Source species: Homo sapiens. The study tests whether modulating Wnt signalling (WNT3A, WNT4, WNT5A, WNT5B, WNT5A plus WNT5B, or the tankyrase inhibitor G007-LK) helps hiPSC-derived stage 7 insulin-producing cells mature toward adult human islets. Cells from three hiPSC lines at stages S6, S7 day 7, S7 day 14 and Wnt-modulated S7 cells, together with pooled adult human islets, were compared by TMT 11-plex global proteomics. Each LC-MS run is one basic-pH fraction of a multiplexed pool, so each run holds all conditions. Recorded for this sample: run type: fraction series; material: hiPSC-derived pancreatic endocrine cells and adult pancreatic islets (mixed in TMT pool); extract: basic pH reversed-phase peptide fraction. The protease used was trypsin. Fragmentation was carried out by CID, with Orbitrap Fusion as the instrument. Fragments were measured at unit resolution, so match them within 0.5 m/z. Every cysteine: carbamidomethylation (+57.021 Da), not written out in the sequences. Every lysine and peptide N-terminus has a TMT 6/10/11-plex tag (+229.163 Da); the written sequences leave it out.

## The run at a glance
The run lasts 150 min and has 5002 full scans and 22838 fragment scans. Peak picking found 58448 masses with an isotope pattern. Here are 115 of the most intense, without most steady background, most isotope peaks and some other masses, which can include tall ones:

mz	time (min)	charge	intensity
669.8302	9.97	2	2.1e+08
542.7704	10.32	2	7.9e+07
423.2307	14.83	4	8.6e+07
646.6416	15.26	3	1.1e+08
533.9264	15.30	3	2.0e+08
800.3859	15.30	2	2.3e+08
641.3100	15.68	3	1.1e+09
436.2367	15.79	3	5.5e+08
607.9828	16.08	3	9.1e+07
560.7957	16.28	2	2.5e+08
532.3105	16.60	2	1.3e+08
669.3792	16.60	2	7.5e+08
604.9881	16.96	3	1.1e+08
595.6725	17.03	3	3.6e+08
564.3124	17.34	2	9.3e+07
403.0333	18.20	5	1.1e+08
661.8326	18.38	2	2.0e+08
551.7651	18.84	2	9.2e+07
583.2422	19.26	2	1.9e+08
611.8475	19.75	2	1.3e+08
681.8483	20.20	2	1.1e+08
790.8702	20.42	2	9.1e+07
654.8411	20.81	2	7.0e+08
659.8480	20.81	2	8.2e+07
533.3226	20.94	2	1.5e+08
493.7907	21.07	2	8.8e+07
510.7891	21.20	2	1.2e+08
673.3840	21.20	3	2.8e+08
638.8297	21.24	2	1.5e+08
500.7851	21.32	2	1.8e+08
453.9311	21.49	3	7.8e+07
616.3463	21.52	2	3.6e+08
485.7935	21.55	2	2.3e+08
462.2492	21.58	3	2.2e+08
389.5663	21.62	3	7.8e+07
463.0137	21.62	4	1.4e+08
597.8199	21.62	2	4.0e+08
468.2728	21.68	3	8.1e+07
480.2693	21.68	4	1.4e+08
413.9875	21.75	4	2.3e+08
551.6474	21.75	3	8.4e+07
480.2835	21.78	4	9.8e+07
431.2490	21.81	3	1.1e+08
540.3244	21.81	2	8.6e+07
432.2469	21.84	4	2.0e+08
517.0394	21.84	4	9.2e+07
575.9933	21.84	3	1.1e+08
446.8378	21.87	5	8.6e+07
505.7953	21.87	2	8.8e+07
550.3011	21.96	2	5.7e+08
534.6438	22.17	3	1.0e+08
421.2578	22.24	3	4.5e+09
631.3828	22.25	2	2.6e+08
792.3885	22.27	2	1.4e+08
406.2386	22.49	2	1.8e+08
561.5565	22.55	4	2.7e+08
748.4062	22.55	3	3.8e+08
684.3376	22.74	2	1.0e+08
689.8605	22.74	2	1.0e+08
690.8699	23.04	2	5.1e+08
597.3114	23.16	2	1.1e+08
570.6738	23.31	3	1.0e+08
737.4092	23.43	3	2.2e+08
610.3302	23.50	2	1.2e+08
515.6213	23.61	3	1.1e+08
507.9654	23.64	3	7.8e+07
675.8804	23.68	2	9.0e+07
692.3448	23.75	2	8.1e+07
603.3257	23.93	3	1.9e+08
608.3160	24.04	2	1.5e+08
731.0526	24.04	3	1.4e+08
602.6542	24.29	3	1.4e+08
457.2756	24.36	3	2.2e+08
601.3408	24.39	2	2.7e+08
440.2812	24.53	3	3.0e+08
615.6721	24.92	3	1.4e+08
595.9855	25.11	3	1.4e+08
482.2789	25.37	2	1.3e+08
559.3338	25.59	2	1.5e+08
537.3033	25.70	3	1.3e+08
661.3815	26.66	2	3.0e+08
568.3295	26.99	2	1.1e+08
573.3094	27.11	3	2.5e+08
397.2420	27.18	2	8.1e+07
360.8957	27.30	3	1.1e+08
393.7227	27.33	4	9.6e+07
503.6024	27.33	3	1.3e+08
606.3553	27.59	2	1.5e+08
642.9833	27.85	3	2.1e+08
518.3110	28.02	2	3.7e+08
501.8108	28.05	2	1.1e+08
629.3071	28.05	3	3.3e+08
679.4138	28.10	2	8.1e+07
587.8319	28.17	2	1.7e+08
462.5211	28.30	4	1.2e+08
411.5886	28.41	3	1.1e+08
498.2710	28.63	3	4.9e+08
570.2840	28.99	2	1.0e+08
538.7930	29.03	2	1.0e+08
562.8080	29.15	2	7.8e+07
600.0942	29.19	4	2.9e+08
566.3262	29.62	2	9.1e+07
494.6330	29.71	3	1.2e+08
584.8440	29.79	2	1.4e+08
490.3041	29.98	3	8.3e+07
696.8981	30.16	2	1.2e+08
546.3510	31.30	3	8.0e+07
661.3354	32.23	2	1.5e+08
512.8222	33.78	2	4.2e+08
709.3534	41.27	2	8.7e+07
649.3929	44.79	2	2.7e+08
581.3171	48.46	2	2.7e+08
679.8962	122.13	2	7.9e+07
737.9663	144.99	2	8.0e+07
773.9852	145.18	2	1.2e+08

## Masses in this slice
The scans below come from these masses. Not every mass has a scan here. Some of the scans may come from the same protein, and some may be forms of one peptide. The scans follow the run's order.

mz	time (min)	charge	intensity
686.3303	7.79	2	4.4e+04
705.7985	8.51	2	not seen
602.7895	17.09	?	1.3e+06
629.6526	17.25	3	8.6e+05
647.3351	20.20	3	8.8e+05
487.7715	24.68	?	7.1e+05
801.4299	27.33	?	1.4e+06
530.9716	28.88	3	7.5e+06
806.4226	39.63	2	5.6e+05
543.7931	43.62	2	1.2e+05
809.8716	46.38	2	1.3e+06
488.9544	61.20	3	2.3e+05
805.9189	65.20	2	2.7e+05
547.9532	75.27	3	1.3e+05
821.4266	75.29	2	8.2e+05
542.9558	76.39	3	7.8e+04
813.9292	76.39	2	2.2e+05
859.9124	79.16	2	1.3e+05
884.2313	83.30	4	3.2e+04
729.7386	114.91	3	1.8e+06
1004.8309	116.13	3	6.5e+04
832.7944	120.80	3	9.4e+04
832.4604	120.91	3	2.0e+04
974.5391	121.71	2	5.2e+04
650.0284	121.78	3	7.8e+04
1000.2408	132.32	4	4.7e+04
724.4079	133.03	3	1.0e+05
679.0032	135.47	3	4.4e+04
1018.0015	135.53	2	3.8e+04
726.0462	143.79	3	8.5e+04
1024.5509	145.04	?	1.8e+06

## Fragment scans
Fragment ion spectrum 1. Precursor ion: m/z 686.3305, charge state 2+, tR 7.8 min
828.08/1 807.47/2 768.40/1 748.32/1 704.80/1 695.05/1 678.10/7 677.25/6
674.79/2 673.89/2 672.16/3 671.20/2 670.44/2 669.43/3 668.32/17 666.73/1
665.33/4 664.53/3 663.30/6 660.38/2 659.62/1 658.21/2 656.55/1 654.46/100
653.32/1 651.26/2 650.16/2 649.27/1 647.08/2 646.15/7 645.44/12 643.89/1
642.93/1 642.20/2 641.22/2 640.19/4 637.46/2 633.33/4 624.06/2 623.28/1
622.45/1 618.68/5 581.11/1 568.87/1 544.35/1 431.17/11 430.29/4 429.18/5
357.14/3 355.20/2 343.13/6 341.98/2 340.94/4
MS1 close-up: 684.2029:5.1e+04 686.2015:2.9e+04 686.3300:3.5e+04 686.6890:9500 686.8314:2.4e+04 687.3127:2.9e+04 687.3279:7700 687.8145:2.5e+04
Sequence: QGEQYM(+15.99)NTR [medium]
Fragment matches: 672.16 b4; 654.46 b4-H2O

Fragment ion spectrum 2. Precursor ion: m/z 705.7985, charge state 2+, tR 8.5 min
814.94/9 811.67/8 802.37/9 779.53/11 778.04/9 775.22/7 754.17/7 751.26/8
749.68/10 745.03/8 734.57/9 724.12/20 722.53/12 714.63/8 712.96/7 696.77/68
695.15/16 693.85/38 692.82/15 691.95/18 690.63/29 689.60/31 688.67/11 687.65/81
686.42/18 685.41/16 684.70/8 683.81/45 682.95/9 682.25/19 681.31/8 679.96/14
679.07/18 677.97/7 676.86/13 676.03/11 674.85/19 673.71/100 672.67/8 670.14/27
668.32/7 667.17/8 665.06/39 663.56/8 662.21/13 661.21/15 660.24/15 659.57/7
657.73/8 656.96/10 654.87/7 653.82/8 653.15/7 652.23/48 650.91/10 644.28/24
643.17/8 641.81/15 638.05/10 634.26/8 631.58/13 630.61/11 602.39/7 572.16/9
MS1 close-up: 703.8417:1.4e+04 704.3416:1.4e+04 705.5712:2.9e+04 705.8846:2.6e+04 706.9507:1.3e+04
Sequence: none found

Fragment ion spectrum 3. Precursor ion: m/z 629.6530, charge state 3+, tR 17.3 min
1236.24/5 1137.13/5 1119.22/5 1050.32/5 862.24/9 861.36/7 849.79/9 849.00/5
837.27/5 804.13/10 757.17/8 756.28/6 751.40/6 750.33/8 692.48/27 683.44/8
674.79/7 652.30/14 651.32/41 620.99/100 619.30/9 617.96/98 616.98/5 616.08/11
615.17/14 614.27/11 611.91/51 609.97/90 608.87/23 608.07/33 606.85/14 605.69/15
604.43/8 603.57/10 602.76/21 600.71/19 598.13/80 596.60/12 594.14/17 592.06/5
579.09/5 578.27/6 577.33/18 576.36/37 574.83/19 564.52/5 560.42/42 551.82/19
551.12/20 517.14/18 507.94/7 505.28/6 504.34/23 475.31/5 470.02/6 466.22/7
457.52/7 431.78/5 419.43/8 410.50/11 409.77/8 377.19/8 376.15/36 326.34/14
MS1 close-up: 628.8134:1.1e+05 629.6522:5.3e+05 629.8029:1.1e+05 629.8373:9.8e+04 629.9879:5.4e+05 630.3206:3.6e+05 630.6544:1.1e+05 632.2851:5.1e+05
Sequence: DASEETSTSVM(+15.99)QK [high]
Fragment matches: 376.15 y1; 504.34 y2; 651.32 y3; 326.34 y3^2+; 750.33 y4; 837.27 y5; 419.43 y5^2+; 470.02 y6^2+; 862.24 b6; 431.78 b6^2+; 1050.32 b8; 692.48 b11^2+; 756.28 b12^2+; 614.27 b4-H2O; 466.22 b7-H2O^2+; 560.42 b9-H2O^2+; 609.97 b10-H2O^2+; 683.44 b11-H2O^2+; 377.19 y1 iso1; 505.28 y2 iso1; 652.30 y3 iso1

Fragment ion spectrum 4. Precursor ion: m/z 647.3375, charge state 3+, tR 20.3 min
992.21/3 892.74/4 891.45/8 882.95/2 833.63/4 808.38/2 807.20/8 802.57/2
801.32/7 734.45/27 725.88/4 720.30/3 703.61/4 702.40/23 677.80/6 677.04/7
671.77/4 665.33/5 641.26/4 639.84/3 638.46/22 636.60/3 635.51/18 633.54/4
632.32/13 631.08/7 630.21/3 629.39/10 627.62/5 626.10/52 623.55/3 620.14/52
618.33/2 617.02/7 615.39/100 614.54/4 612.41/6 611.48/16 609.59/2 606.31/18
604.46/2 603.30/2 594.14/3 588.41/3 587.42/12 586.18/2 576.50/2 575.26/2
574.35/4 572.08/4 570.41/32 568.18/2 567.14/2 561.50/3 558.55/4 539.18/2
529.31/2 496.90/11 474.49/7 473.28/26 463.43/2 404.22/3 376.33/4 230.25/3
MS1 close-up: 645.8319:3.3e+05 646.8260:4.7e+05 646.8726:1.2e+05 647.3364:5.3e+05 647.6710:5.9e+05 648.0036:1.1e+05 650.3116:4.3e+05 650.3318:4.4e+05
Sequence: EHDPVGQM(+15.99)VN(+0.98)NPK [medium]; alternatively EHDPVGQM(+15.99)VNN(+0.98)PK [very low]
The fragments leave the site open.
Fragment matches for the leading candidate: 376.33 y1; 473.28 y2; 587.42 y3; 702.40 y4; 801.32 y5; 617.02 y9^2+; 665.33 y10^2+; 807.20 b5; 496.90 b7^2+; 570.41 b8^2+; 620.14 b9^2+; 734.45 b11^2+; 611.48 b3 or b9-NH3^2+; 588.41 y3 iso1; 808.38 b5 iso1

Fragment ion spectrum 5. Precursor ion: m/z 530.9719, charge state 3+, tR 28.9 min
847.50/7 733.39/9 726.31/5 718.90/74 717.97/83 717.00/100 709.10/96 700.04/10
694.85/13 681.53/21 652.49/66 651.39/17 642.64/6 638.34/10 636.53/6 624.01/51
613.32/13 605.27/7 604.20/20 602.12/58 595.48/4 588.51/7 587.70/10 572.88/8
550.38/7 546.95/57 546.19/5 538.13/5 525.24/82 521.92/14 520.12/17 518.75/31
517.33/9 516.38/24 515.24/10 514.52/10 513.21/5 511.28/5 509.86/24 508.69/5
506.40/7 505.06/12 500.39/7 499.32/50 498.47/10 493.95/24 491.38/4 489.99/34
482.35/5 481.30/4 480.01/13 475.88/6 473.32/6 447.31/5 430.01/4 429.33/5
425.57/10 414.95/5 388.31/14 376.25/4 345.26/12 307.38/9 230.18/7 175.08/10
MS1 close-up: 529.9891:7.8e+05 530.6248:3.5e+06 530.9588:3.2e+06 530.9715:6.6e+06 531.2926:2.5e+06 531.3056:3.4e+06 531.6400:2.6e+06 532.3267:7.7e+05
Sequence: DFKENPNLR [high]
Fragment matches: 175.08 y1; 499.32 y4; 613.32 y5; 307.38 y5^2+; 550.38 y7^2+; 624.01 y8^2+; 345.26 b1; 425.57 b3^2+; 489.99 b4^2+; 546.95 b5^2+; 595.48 b6^2+; 652.49 b7^2+; 709.10 b8^2+; 700.04 b8-H2O^2+; 525.24 precursor-H2O^3+; 500.39 y4 iso1

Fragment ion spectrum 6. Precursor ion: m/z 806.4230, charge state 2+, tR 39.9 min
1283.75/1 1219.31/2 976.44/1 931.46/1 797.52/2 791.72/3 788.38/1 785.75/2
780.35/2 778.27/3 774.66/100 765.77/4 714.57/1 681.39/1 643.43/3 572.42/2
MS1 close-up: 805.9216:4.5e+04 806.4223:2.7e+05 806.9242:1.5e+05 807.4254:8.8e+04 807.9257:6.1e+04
Sequence: VNEM(+15.99)IVTGQYGR [fairly high]
Fragment matches: 572.42 b3; 797.52 precursor-H2O^2+

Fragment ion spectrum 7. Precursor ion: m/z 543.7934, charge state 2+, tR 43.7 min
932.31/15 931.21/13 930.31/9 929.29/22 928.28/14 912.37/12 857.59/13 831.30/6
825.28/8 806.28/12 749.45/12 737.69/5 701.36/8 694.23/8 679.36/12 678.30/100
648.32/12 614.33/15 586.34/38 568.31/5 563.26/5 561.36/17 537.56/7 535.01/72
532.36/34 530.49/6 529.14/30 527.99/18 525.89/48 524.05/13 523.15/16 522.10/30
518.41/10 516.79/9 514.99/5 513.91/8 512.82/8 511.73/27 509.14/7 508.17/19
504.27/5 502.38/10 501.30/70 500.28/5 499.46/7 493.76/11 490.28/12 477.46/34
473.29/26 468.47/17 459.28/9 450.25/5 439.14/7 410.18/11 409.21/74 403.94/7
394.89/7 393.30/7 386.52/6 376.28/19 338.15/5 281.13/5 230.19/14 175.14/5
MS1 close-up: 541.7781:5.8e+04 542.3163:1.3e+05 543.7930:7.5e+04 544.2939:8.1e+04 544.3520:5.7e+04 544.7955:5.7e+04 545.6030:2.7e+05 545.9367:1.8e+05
Sequence: YGIDFSR [fairly high]
Fragment matches: 175.14 y1; 409.21 y3; 694.23 y6; 393.30 b1; 450.25 b2; 563.26 b3; 678.30 b4; 825.28 b5; 912.37 b6; 535.01 precursor-H2O^2+; 410.18 y3 iso1; 679.36 b4 iso1

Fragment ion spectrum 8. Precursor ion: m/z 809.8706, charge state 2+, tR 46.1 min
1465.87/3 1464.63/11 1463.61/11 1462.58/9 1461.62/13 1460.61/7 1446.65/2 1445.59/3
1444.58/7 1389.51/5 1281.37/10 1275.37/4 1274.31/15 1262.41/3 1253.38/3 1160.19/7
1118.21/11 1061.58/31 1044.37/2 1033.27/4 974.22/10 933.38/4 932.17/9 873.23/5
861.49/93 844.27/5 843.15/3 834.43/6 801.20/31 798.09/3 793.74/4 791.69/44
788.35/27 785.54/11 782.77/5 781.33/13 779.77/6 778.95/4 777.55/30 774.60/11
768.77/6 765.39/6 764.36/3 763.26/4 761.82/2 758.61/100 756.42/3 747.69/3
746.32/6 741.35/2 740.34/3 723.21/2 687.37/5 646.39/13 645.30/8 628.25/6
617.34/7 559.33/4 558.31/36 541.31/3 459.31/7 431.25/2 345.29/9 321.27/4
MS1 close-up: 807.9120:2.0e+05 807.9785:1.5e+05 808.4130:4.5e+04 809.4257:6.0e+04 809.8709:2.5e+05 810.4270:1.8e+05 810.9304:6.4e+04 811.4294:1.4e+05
Sequence: DNWTDAEGYYR [high]
Fragment matches: 558.31 y4; 687.37 y5; 758.61 y6; 873.23 y7; 974.22 y8; 1274.31 y10; 345.29 b1; 459.31 b2; 645.30 b3; 746.32 b4; 861.49 b5; 932.17 b6; 1061.58 b7; 1118.21 b8; 1281.37 b9; 1444.58 b10; 321.27 y2-NH3; 541.31 y4-NH3; 740.34 y6-H2O; 628.25 b3-NH3; 844.27 b5-NH3; 1044.37 b7-NH3; 431.25 a2; 617.34 a3; 801.20 precursor-H2O^2+; 559.33 y4 iso1; 1275.37 y10 iso1; 1445.59 b10 iso1

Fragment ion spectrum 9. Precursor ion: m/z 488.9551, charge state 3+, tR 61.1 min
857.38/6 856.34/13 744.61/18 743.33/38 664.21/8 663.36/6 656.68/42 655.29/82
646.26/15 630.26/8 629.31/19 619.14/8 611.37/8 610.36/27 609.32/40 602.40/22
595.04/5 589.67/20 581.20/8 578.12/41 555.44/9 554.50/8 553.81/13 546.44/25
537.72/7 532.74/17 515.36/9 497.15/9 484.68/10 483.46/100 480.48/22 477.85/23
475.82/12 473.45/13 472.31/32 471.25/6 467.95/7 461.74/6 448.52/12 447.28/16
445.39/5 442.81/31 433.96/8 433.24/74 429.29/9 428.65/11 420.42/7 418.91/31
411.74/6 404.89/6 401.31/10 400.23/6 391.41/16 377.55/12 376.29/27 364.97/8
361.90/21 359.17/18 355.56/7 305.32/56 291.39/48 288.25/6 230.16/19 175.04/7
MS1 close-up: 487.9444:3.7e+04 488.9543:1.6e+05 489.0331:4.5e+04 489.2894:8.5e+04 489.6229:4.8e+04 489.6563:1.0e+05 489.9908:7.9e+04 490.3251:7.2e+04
Sequence: ELHLNNNLLR [high]
Fragment matches: 175.04 y1; 288.25 y2; 401.31 y3; 515.36 y4; 629.31 y5; 743.33 y6; 856.34 y7; 428.65 y7^2+; 497.15 y8^2+; 553.81 y9^2+; 359.17 b1; 472.31 b2; 609.32 b3; 305.32 b3^2+; 361.90 b4^2+; 418.91 b5^2+; 475.82 b6^2+; 532.74 b7^2+; 473.45 b2 iso1; 630.26 y5 iso1; 857.38 y7 iso1

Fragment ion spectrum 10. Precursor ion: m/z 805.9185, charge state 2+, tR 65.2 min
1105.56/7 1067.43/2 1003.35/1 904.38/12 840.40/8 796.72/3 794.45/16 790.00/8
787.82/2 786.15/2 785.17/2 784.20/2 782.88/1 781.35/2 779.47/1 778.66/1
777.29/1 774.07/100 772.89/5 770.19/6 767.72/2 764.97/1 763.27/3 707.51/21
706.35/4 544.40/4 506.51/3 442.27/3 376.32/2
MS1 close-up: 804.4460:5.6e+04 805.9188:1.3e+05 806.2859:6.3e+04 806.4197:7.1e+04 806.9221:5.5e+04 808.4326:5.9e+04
Sequence: M(+15.99)EPWDYPAK [high]
Fragment matches: 376.32 y1; 544.40 y3; 707.51 y4; 1105.56 y7; 506.51 b2; 904.38 b5

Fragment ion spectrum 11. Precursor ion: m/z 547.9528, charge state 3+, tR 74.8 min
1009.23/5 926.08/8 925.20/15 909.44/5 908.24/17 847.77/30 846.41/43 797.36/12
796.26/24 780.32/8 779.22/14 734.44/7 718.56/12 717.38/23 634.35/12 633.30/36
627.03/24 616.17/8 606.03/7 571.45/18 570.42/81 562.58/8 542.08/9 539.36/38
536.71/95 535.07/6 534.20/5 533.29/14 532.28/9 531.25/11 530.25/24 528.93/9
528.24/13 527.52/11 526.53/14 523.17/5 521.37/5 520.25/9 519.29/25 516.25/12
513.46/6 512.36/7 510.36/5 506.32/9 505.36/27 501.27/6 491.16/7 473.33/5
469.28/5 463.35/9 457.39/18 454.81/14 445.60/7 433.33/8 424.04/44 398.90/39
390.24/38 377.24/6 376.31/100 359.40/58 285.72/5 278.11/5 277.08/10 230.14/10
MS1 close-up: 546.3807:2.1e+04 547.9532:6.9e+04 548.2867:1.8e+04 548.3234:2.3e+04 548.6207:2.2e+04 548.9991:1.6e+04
Sequence: VQIFEYNENTR [high]
Fragment matches: 390.24 y3; 519.29 y4; 633.30 y5; 796.26 y6; 398.90 y6^2+; 463.35 y7^2+; 536.71 y8^2+; 457.39 b2; 570.42 b3; 717.38 b4; 359.40 b4^2+; 846.41 b5; 424.04 b5^2+; 505.36 b6^2+; 562.58 b7^2+; 627.03 b8^2+; 734.44 b10^2+; 501.27 y4-H2O; 542.08 precursor-H2O^3+; 520.25 y4 iso1; 571.45 b3 iso1; 634.35 y5 iso1; 718.56 b4 iso1; 797.36 y6 iso1

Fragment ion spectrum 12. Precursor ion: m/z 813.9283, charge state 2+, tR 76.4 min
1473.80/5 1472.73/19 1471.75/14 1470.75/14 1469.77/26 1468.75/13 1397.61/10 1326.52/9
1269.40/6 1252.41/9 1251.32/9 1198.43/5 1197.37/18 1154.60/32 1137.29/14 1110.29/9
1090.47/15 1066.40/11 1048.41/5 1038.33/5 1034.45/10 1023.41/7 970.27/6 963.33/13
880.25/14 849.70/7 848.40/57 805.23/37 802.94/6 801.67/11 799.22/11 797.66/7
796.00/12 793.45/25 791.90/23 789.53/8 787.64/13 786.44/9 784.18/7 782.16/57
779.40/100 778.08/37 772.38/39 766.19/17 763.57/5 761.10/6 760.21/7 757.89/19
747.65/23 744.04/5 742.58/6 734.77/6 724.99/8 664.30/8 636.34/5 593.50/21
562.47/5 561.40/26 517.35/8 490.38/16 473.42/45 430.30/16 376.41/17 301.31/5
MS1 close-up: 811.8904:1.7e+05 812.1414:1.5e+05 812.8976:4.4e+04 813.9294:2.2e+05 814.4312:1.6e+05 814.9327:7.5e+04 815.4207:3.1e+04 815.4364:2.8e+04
Sequence: AESFDTWANK [high]
Fragment matches: 376.41 y1; 490.38 y2; 561.40 y3; 747.65 y4; 848.40 y5; 963.33 y6; 1326.52 y9; 301.31 b1; 430.30 b2; 517.35 b3; 664.30 b4; 779.40 b5; 880.25 b6; 1066.40 b7; 1048.41 b7-H2O; 636.34 a4; 473.42 y6-H2O^2+ or y2-NH3; 805.23 precursor-H2O^2+; 562.47 y3 iso1

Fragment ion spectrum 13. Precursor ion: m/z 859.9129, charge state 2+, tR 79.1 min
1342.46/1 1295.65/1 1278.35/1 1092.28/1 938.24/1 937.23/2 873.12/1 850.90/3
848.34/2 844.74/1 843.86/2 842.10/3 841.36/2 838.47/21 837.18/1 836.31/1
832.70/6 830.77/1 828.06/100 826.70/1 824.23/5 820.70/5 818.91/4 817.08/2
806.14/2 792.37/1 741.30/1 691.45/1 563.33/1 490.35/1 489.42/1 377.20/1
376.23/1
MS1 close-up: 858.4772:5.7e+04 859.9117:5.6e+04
Sequence: FWQTM(+15.99)GFSEQGR [fairly high]
Fragment matches: 850.90 precursor-H2O^2+

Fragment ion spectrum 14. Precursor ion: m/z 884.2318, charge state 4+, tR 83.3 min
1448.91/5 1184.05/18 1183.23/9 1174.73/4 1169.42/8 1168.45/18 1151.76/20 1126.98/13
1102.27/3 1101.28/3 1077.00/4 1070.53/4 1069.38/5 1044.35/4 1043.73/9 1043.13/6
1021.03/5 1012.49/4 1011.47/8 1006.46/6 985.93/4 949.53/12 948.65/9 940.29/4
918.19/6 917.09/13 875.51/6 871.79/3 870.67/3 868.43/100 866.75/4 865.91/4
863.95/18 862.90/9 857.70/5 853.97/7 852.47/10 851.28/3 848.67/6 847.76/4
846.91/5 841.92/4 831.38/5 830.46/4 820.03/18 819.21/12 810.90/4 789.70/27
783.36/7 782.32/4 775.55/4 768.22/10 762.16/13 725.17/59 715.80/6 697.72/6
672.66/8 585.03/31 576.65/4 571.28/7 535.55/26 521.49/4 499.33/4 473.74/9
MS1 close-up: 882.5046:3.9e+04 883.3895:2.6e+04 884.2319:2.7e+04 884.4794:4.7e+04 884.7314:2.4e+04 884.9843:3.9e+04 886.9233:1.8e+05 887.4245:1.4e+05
Sequence: QKPQEVPQEN(+0.98)GM(+15.99)EDPSISFSKPK [fairly high]; alternatively QKPQEVPQENGM(+15.99)EDPSISFSKPK via the M+1 peak [very low]
Fragment matches for the leading candidate: 1151.76 y6; 1448.91 y9; 725.17 y9^2+; 1006.46 y14^2+; 789.70 y17^3+; 535.55 b5^2+; 585.03 b6^2+; 762.16 b9^2+; 1043.73 b14^2+; 1183.23 b17-H2O^2+

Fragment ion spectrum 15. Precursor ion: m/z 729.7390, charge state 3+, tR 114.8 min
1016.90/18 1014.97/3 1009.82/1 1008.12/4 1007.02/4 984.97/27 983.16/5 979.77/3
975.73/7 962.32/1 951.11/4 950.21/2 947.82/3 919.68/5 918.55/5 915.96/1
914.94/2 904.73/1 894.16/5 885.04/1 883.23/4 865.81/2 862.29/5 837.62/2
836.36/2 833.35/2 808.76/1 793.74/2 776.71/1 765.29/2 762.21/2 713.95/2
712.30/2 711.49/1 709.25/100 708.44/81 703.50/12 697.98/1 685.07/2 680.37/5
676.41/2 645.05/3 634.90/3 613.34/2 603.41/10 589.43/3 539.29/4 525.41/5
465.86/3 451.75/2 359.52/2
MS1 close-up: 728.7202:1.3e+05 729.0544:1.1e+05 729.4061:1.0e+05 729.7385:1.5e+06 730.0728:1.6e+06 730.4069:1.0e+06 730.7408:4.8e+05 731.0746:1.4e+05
Sequence: EVNKFQM(+15.99)AYSNLLR [fairly high]
Fragment matches: 836.36 y7; 914.94 y13^2+; 676.41 b7^2+; 894.16 b11^2+; 1007.02 b13^2+

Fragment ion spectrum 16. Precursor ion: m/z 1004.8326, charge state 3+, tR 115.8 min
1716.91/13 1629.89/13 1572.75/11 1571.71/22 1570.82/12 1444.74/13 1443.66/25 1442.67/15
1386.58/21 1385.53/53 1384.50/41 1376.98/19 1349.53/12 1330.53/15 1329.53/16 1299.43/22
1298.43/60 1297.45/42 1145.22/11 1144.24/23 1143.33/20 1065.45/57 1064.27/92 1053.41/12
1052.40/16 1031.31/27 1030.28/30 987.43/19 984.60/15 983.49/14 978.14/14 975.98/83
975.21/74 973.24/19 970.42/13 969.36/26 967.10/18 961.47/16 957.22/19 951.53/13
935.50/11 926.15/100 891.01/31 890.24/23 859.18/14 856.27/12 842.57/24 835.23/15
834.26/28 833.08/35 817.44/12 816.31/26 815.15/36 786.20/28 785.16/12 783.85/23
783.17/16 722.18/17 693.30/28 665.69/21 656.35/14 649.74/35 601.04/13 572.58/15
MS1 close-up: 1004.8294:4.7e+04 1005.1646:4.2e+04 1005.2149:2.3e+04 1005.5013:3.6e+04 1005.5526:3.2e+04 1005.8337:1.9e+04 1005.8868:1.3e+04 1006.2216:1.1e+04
Sequence: AEETSSPVIGELWSPDQTAEASHVSR [fairly high]
Fragment matches: 656.35 y6; 856.27 y8; 957.22 y9; 1297.45 y12; 649.74 y12^2+; 1384.50 y13; 693.30 y13^2+; 786.20 y14^2+; 842.57 y15^2+; 935.50 y17^2+; 1030.28 b8; 1143.33 b9; 1329.53 b11; 1442.67 b12; 815.15 b13^2+; 785.16 y7 or y22^3+; 1330.53 b11 iso1

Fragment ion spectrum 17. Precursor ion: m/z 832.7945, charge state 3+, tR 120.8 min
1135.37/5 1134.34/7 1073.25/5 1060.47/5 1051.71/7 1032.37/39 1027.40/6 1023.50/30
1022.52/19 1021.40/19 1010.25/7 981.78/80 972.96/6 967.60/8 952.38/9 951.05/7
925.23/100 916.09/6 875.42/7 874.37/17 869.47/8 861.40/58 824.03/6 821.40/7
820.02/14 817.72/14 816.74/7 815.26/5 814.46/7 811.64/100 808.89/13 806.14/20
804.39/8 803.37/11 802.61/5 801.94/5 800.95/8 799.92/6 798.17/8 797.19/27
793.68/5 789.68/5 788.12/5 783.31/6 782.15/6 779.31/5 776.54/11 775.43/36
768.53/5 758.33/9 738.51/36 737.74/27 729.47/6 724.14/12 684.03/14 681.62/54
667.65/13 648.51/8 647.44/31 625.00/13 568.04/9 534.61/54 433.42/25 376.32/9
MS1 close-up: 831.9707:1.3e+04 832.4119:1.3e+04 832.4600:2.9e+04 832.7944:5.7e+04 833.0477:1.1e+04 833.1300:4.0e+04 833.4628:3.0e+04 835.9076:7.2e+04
Sequence: EHLGHESDNLLFVQITGK via the M+1 peak [high]
Fragment matches: 376.32 y1; 433.42 y2; 534.61 y3; 647.44 y4; 775.43 y5; 874.37 y6; 1021.40 y7; 667.65 y16^3+; 803.37 b5; 737.74 b11^2+; 811.64 b12^2+; 861.40 b13^2+; 925.23 b14^2+; 981.78 b15^2+; 1032.37 b16^2+; 568.04 b8^2+ or y8^2+; 681.62 y10^2+ or b10^2+; 1023.50 b16-NH3^2+ or b16-H2O^2+; 648.51 y4 iso1; 776.54 y5 iso1; 875.42 y6 iso1

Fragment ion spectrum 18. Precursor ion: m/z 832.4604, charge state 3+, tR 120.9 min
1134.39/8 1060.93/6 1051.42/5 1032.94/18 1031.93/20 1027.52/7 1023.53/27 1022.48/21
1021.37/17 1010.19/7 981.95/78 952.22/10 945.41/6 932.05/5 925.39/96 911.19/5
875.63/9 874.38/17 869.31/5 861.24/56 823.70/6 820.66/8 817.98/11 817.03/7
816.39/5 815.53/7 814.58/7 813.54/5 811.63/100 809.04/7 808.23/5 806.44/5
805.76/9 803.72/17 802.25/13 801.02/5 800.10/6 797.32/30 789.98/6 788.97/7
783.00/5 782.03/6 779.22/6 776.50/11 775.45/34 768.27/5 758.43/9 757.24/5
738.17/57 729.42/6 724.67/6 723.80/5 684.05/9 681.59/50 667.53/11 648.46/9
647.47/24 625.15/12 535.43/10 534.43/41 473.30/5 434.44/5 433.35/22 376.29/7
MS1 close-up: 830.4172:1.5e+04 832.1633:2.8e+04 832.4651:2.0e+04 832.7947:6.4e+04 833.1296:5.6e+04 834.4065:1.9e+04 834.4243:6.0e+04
Sequence: EHLGHESDNLLFVQITGK [high]
Fragment matches: 376.29 y1; 433.35 y2; 534.43 y3; 647.47 y4; 775.45 y5; 874.38 y6; 667.53 y16^3+; 738.17 b11^2+; 811.63 b12^2+; 861.24 b13^2+; 925.39 b14^2+; 981.95 b15^2+; 1031.93 b16^2+; 758.43 y5-NH3; 681.59 y10^2+ or b10^2+; 1023.53 b16-NH3^2+ or b16-H2O^2+; 434.44 y2 iso1; 535.43 y3 iso1; 648.46 y4 iso1; 776.50 y5 iso1

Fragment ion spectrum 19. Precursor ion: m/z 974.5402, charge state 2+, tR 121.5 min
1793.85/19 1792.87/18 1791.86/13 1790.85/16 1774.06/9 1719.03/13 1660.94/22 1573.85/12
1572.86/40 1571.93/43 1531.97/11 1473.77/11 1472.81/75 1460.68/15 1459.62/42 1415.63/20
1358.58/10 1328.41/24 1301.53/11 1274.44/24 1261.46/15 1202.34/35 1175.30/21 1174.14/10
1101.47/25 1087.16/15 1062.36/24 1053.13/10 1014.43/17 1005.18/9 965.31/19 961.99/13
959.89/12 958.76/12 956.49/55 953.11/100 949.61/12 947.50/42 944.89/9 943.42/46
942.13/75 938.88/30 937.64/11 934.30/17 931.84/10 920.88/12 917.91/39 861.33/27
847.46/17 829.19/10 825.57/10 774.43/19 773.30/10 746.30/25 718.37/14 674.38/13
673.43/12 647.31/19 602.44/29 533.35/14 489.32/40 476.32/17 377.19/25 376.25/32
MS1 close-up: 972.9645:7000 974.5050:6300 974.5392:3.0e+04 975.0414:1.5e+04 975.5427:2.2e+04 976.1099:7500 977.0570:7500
Sequence: FVGGGVTSAGLVQEEIR [high]
Fragment matches: 674.38 y5; 773.30 y6; 943.42 y8; 1014.43 y9; 1101.47 y10; 1202.34 y11; 1301.53 y12; 1358.58 y13; 1415.63 y14; 1472.81 y15; 1571.93 y16; 476.32 b2; 533.35 b3; 647.31 b5; 746.30 b6; 847.46 b7; 934.30 b8; 1062.36 b10; 1274.44 b12; 1531.97 b14; 1660.94 b15; 1774.06 b16; 829.19 b7-H2O; 718.37 a6; 965.31 precursor-H2O^2+; 1473.77 y15 iso1; 1572.86 y16 iso1

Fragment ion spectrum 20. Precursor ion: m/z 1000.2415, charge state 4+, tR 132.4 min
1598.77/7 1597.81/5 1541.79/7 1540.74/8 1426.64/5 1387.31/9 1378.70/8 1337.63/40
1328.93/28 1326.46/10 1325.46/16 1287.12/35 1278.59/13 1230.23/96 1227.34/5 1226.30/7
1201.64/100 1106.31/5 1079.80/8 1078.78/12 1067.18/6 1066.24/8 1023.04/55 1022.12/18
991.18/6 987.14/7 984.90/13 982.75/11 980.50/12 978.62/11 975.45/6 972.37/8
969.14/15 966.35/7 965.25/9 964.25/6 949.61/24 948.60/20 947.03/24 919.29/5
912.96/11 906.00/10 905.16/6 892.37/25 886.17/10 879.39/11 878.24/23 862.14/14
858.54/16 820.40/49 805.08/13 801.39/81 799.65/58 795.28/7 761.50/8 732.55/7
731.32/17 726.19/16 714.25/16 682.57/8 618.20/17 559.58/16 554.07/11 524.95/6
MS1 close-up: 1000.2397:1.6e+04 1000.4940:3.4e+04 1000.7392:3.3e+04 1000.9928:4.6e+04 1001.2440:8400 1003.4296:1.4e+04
Sequence: GSDELFSTCVTNGPFIM(+15.99)SSNSASAAN(+0.98)GNDSKK [medium]; alternatively GSDELFSTCVTN(+0.98)GPFIM(+15.99)SSNSASAANGNDSKK [very low]
The fragments leave the site open.
Fragment matches for the leading candidate: 820.40 y3; 761.50 y11^2+; 805.08 y12^2+; 1078.78 y17^2+; 801.39 y19^3+; 1287.12 y21^2+; 1337.63 y22^2+; 618.20 b4; 731.32 b5; 878.24 b6; 965.25 b7; 1066.24 b8; 1226.30 b9; 1325.46 b10; 1426.64 b11; 879.39 b6 iso1; 1067.18 b8 iso1; 1227.34 b9 iso1; 1326.46 b10 iso1

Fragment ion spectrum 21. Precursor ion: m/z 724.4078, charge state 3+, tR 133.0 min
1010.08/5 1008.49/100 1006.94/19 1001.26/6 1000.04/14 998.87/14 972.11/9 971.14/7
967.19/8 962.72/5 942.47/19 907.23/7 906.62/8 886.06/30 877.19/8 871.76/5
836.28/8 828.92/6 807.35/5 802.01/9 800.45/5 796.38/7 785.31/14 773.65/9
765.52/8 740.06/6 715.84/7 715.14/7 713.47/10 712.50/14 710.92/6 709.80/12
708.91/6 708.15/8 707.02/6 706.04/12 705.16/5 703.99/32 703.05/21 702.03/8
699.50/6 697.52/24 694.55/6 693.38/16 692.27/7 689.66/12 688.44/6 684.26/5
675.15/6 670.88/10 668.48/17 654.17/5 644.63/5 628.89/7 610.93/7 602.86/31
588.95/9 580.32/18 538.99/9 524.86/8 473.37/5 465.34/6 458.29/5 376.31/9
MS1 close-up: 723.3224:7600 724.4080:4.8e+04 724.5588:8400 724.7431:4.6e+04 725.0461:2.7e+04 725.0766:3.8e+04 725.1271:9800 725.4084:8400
Compared with scan 15, this peptide measures about 15.99 Da lighter. Shifted by that mass, divided by the ion's charge: that scan's b7^2+ to 668.48, b11^2+ to 886.06, y13^2+ to 907.23.
Sequence: EVNKFQMAYSNLLR [high]
Fragment matches: 765.52 y6; 800.45 y11^2+; 907.23 y13^2+; 458.29 b2; 538.99 b5^2+; 602.86 b6^2+; 668.48 b7^2+; 703.99 b8^2+; 785.31 b9^2+; 828.92 b10^2+; 886.06 b11^2+; 942.47 b12^2+; 877.19 b11-H2O^2+

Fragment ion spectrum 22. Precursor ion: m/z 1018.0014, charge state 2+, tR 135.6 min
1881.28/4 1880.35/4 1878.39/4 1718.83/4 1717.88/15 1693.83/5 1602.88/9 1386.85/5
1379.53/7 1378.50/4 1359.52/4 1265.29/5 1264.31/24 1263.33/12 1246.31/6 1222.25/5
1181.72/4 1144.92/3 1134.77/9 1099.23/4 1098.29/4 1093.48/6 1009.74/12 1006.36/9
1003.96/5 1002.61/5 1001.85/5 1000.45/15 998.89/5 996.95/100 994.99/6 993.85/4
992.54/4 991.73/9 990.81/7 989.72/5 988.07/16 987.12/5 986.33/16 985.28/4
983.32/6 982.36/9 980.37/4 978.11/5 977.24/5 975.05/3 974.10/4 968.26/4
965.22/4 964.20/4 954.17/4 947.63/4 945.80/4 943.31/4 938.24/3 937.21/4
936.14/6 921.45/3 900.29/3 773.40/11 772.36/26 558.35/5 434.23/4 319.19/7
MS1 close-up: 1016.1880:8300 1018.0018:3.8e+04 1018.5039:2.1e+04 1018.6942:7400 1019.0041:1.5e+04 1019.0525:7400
Sequence: LGSAVDYYFIQDDGSR [fairly high]
Fragment matches: 319.19 y3; 434.23 y4; 1263.33 y10; 1378.50 y11; 558.35 b4; 772.36 b6; 773.40 b6 iso1

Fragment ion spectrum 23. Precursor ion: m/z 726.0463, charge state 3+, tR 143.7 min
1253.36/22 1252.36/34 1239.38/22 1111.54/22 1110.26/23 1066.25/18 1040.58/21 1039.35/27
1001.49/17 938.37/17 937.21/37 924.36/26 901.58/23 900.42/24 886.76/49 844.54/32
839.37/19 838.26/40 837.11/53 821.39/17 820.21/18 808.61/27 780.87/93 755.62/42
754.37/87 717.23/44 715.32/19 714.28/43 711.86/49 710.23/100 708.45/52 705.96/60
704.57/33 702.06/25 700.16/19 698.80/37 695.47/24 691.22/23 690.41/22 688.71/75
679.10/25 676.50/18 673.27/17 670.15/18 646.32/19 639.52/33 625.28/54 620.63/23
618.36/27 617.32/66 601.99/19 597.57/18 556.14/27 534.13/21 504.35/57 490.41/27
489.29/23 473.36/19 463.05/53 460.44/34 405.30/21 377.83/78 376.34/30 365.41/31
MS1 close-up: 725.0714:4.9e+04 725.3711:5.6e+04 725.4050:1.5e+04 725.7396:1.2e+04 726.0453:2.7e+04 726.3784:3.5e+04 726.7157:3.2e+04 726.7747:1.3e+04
Sequence: FLSCTVEADGIHLVTER [high]
Fragment matches: 405.30 y3; 504.35 y4; 617.32 y5; 754.37 y6; 377.83 y6^2+; 924.36 y8; 463.05 y8^2+; 1039.35 y9; 556.14 y10^2+; 1239.38 y11; 620.63 y11^2+; 670.15 y12^2+; 900.42 y16^2+; 490.41 b2; 1252.36 b9; 711.86 b11^2+; 780.87 b12^2+; 837.11 b13^2+; 886.76 b14^2+; 1001.49 b16^2+; 646.32 b10-H2O^2+; 937.21 b15^2+ or b6; 618.36 y5 iso1; 1253.36 b9 iso1

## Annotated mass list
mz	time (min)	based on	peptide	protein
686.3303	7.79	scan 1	QGEQYM(+15.99)NTR (uncertain)	INPP5A, if the peptide is right
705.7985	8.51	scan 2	unlabelled	-
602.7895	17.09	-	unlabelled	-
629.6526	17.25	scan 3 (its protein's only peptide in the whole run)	DASEETSTSVM(+15.99)QK	SMG9 (rests on one peptide)
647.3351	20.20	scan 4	EHDPVGQM(+15.99)VN(+0.98)NPK (site uncertain)	CSE1L
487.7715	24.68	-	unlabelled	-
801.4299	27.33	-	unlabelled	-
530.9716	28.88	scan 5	DFKENPNLR	PRP4K
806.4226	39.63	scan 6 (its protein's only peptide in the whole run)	VNEM(+15.99)IVTGQYGR	MRPL21 (rests on one peptide)
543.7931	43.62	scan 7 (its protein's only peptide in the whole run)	YGIDFSR	WNT7B (rests on one peptide)
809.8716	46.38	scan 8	DNWTDAEGYYR	PRP4K
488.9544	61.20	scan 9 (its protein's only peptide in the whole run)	ELHLNNNLLR	CNOT6 (rests on one peptide)
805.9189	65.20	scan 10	M(+15.99)EPWDYPAK	MRPS34
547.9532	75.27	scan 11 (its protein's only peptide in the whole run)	VQIFEYNENTR	SEH1L (rests on one peptide)
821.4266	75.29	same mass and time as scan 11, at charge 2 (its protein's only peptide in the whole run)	VQIFEYNENTR	SEH1L (rests on one peptide)
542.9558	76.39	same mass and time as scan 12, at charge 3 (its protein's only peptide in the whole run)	AESFDTWANK	KDM5C (or a close relative) (rests on one peptide)
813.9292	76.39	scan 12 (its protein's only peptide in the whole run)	AESFDTWANK	KDM5C (or a close relative) (rests on one peptide)
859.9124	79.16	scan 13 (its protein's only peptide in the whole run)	FWQTM(+15.99)GFSEQGR	TSEN54 (rests on one peptide)
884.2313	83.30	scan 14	QKPQEVPQEN(+0.98)GM(+15.99)EDPSISFSKPK (modification uncertain)	NOP56
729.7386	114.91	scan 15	EVNKFQM(+15.99)AYSNLLR	SRP14
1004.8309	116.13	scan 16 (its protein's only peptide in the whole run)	AEETSSPVIGELWSPDQTAEASHVSR	ANKLE2 (rests on one peptide)
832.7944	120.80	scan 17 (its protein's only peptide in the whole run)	EHLGHESDNLLFVQITGK via the M+1 peak	CIAPIN1 (rests on one peptide)
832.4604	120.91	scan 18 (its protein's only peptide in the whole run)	EHLGHESDNLLFVQITGK	CIAPIN1 (rests on one peptide)
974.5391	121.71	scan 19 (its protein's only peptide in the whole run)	FVGGGVTSAGLVQEEIR	PARG (rests on one peptide)
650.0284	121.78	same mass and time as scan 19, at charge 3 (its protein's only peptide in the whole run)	FVGGGVTSAGLVQEEIR	PARG (rests on one peptide)
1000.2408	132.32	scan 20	GSDELFSTCVTNGPFIM(+15.99)SSNSASAAN(+0.98)GNDSKK (uncertain)	PTBP1, if the peptide is right
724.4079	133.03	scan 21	EVNKFQMAYSNLLR	SRP14
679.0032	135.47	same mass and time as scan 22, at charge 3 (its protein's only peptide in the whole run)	LGSAVDYYFIQDDGSR	POLE (rests on one peptide)
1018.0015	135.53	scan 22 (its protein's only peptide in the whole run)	LGSAVDYYFIQDDGSR	POLE (rests on one peptide)
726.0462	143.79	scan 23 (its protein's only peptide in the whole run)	FLSCTVEADGIHLVTER	SCYL3 (rests on one peptide)
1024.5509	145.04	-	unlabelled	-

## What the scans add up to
- Scans 5 and 8: 2 peptides of Serine/threonine-protein kinase PRP4 homolog (PRP4K, Q13523). These scans cover residues 657-676 of its 1007 residues.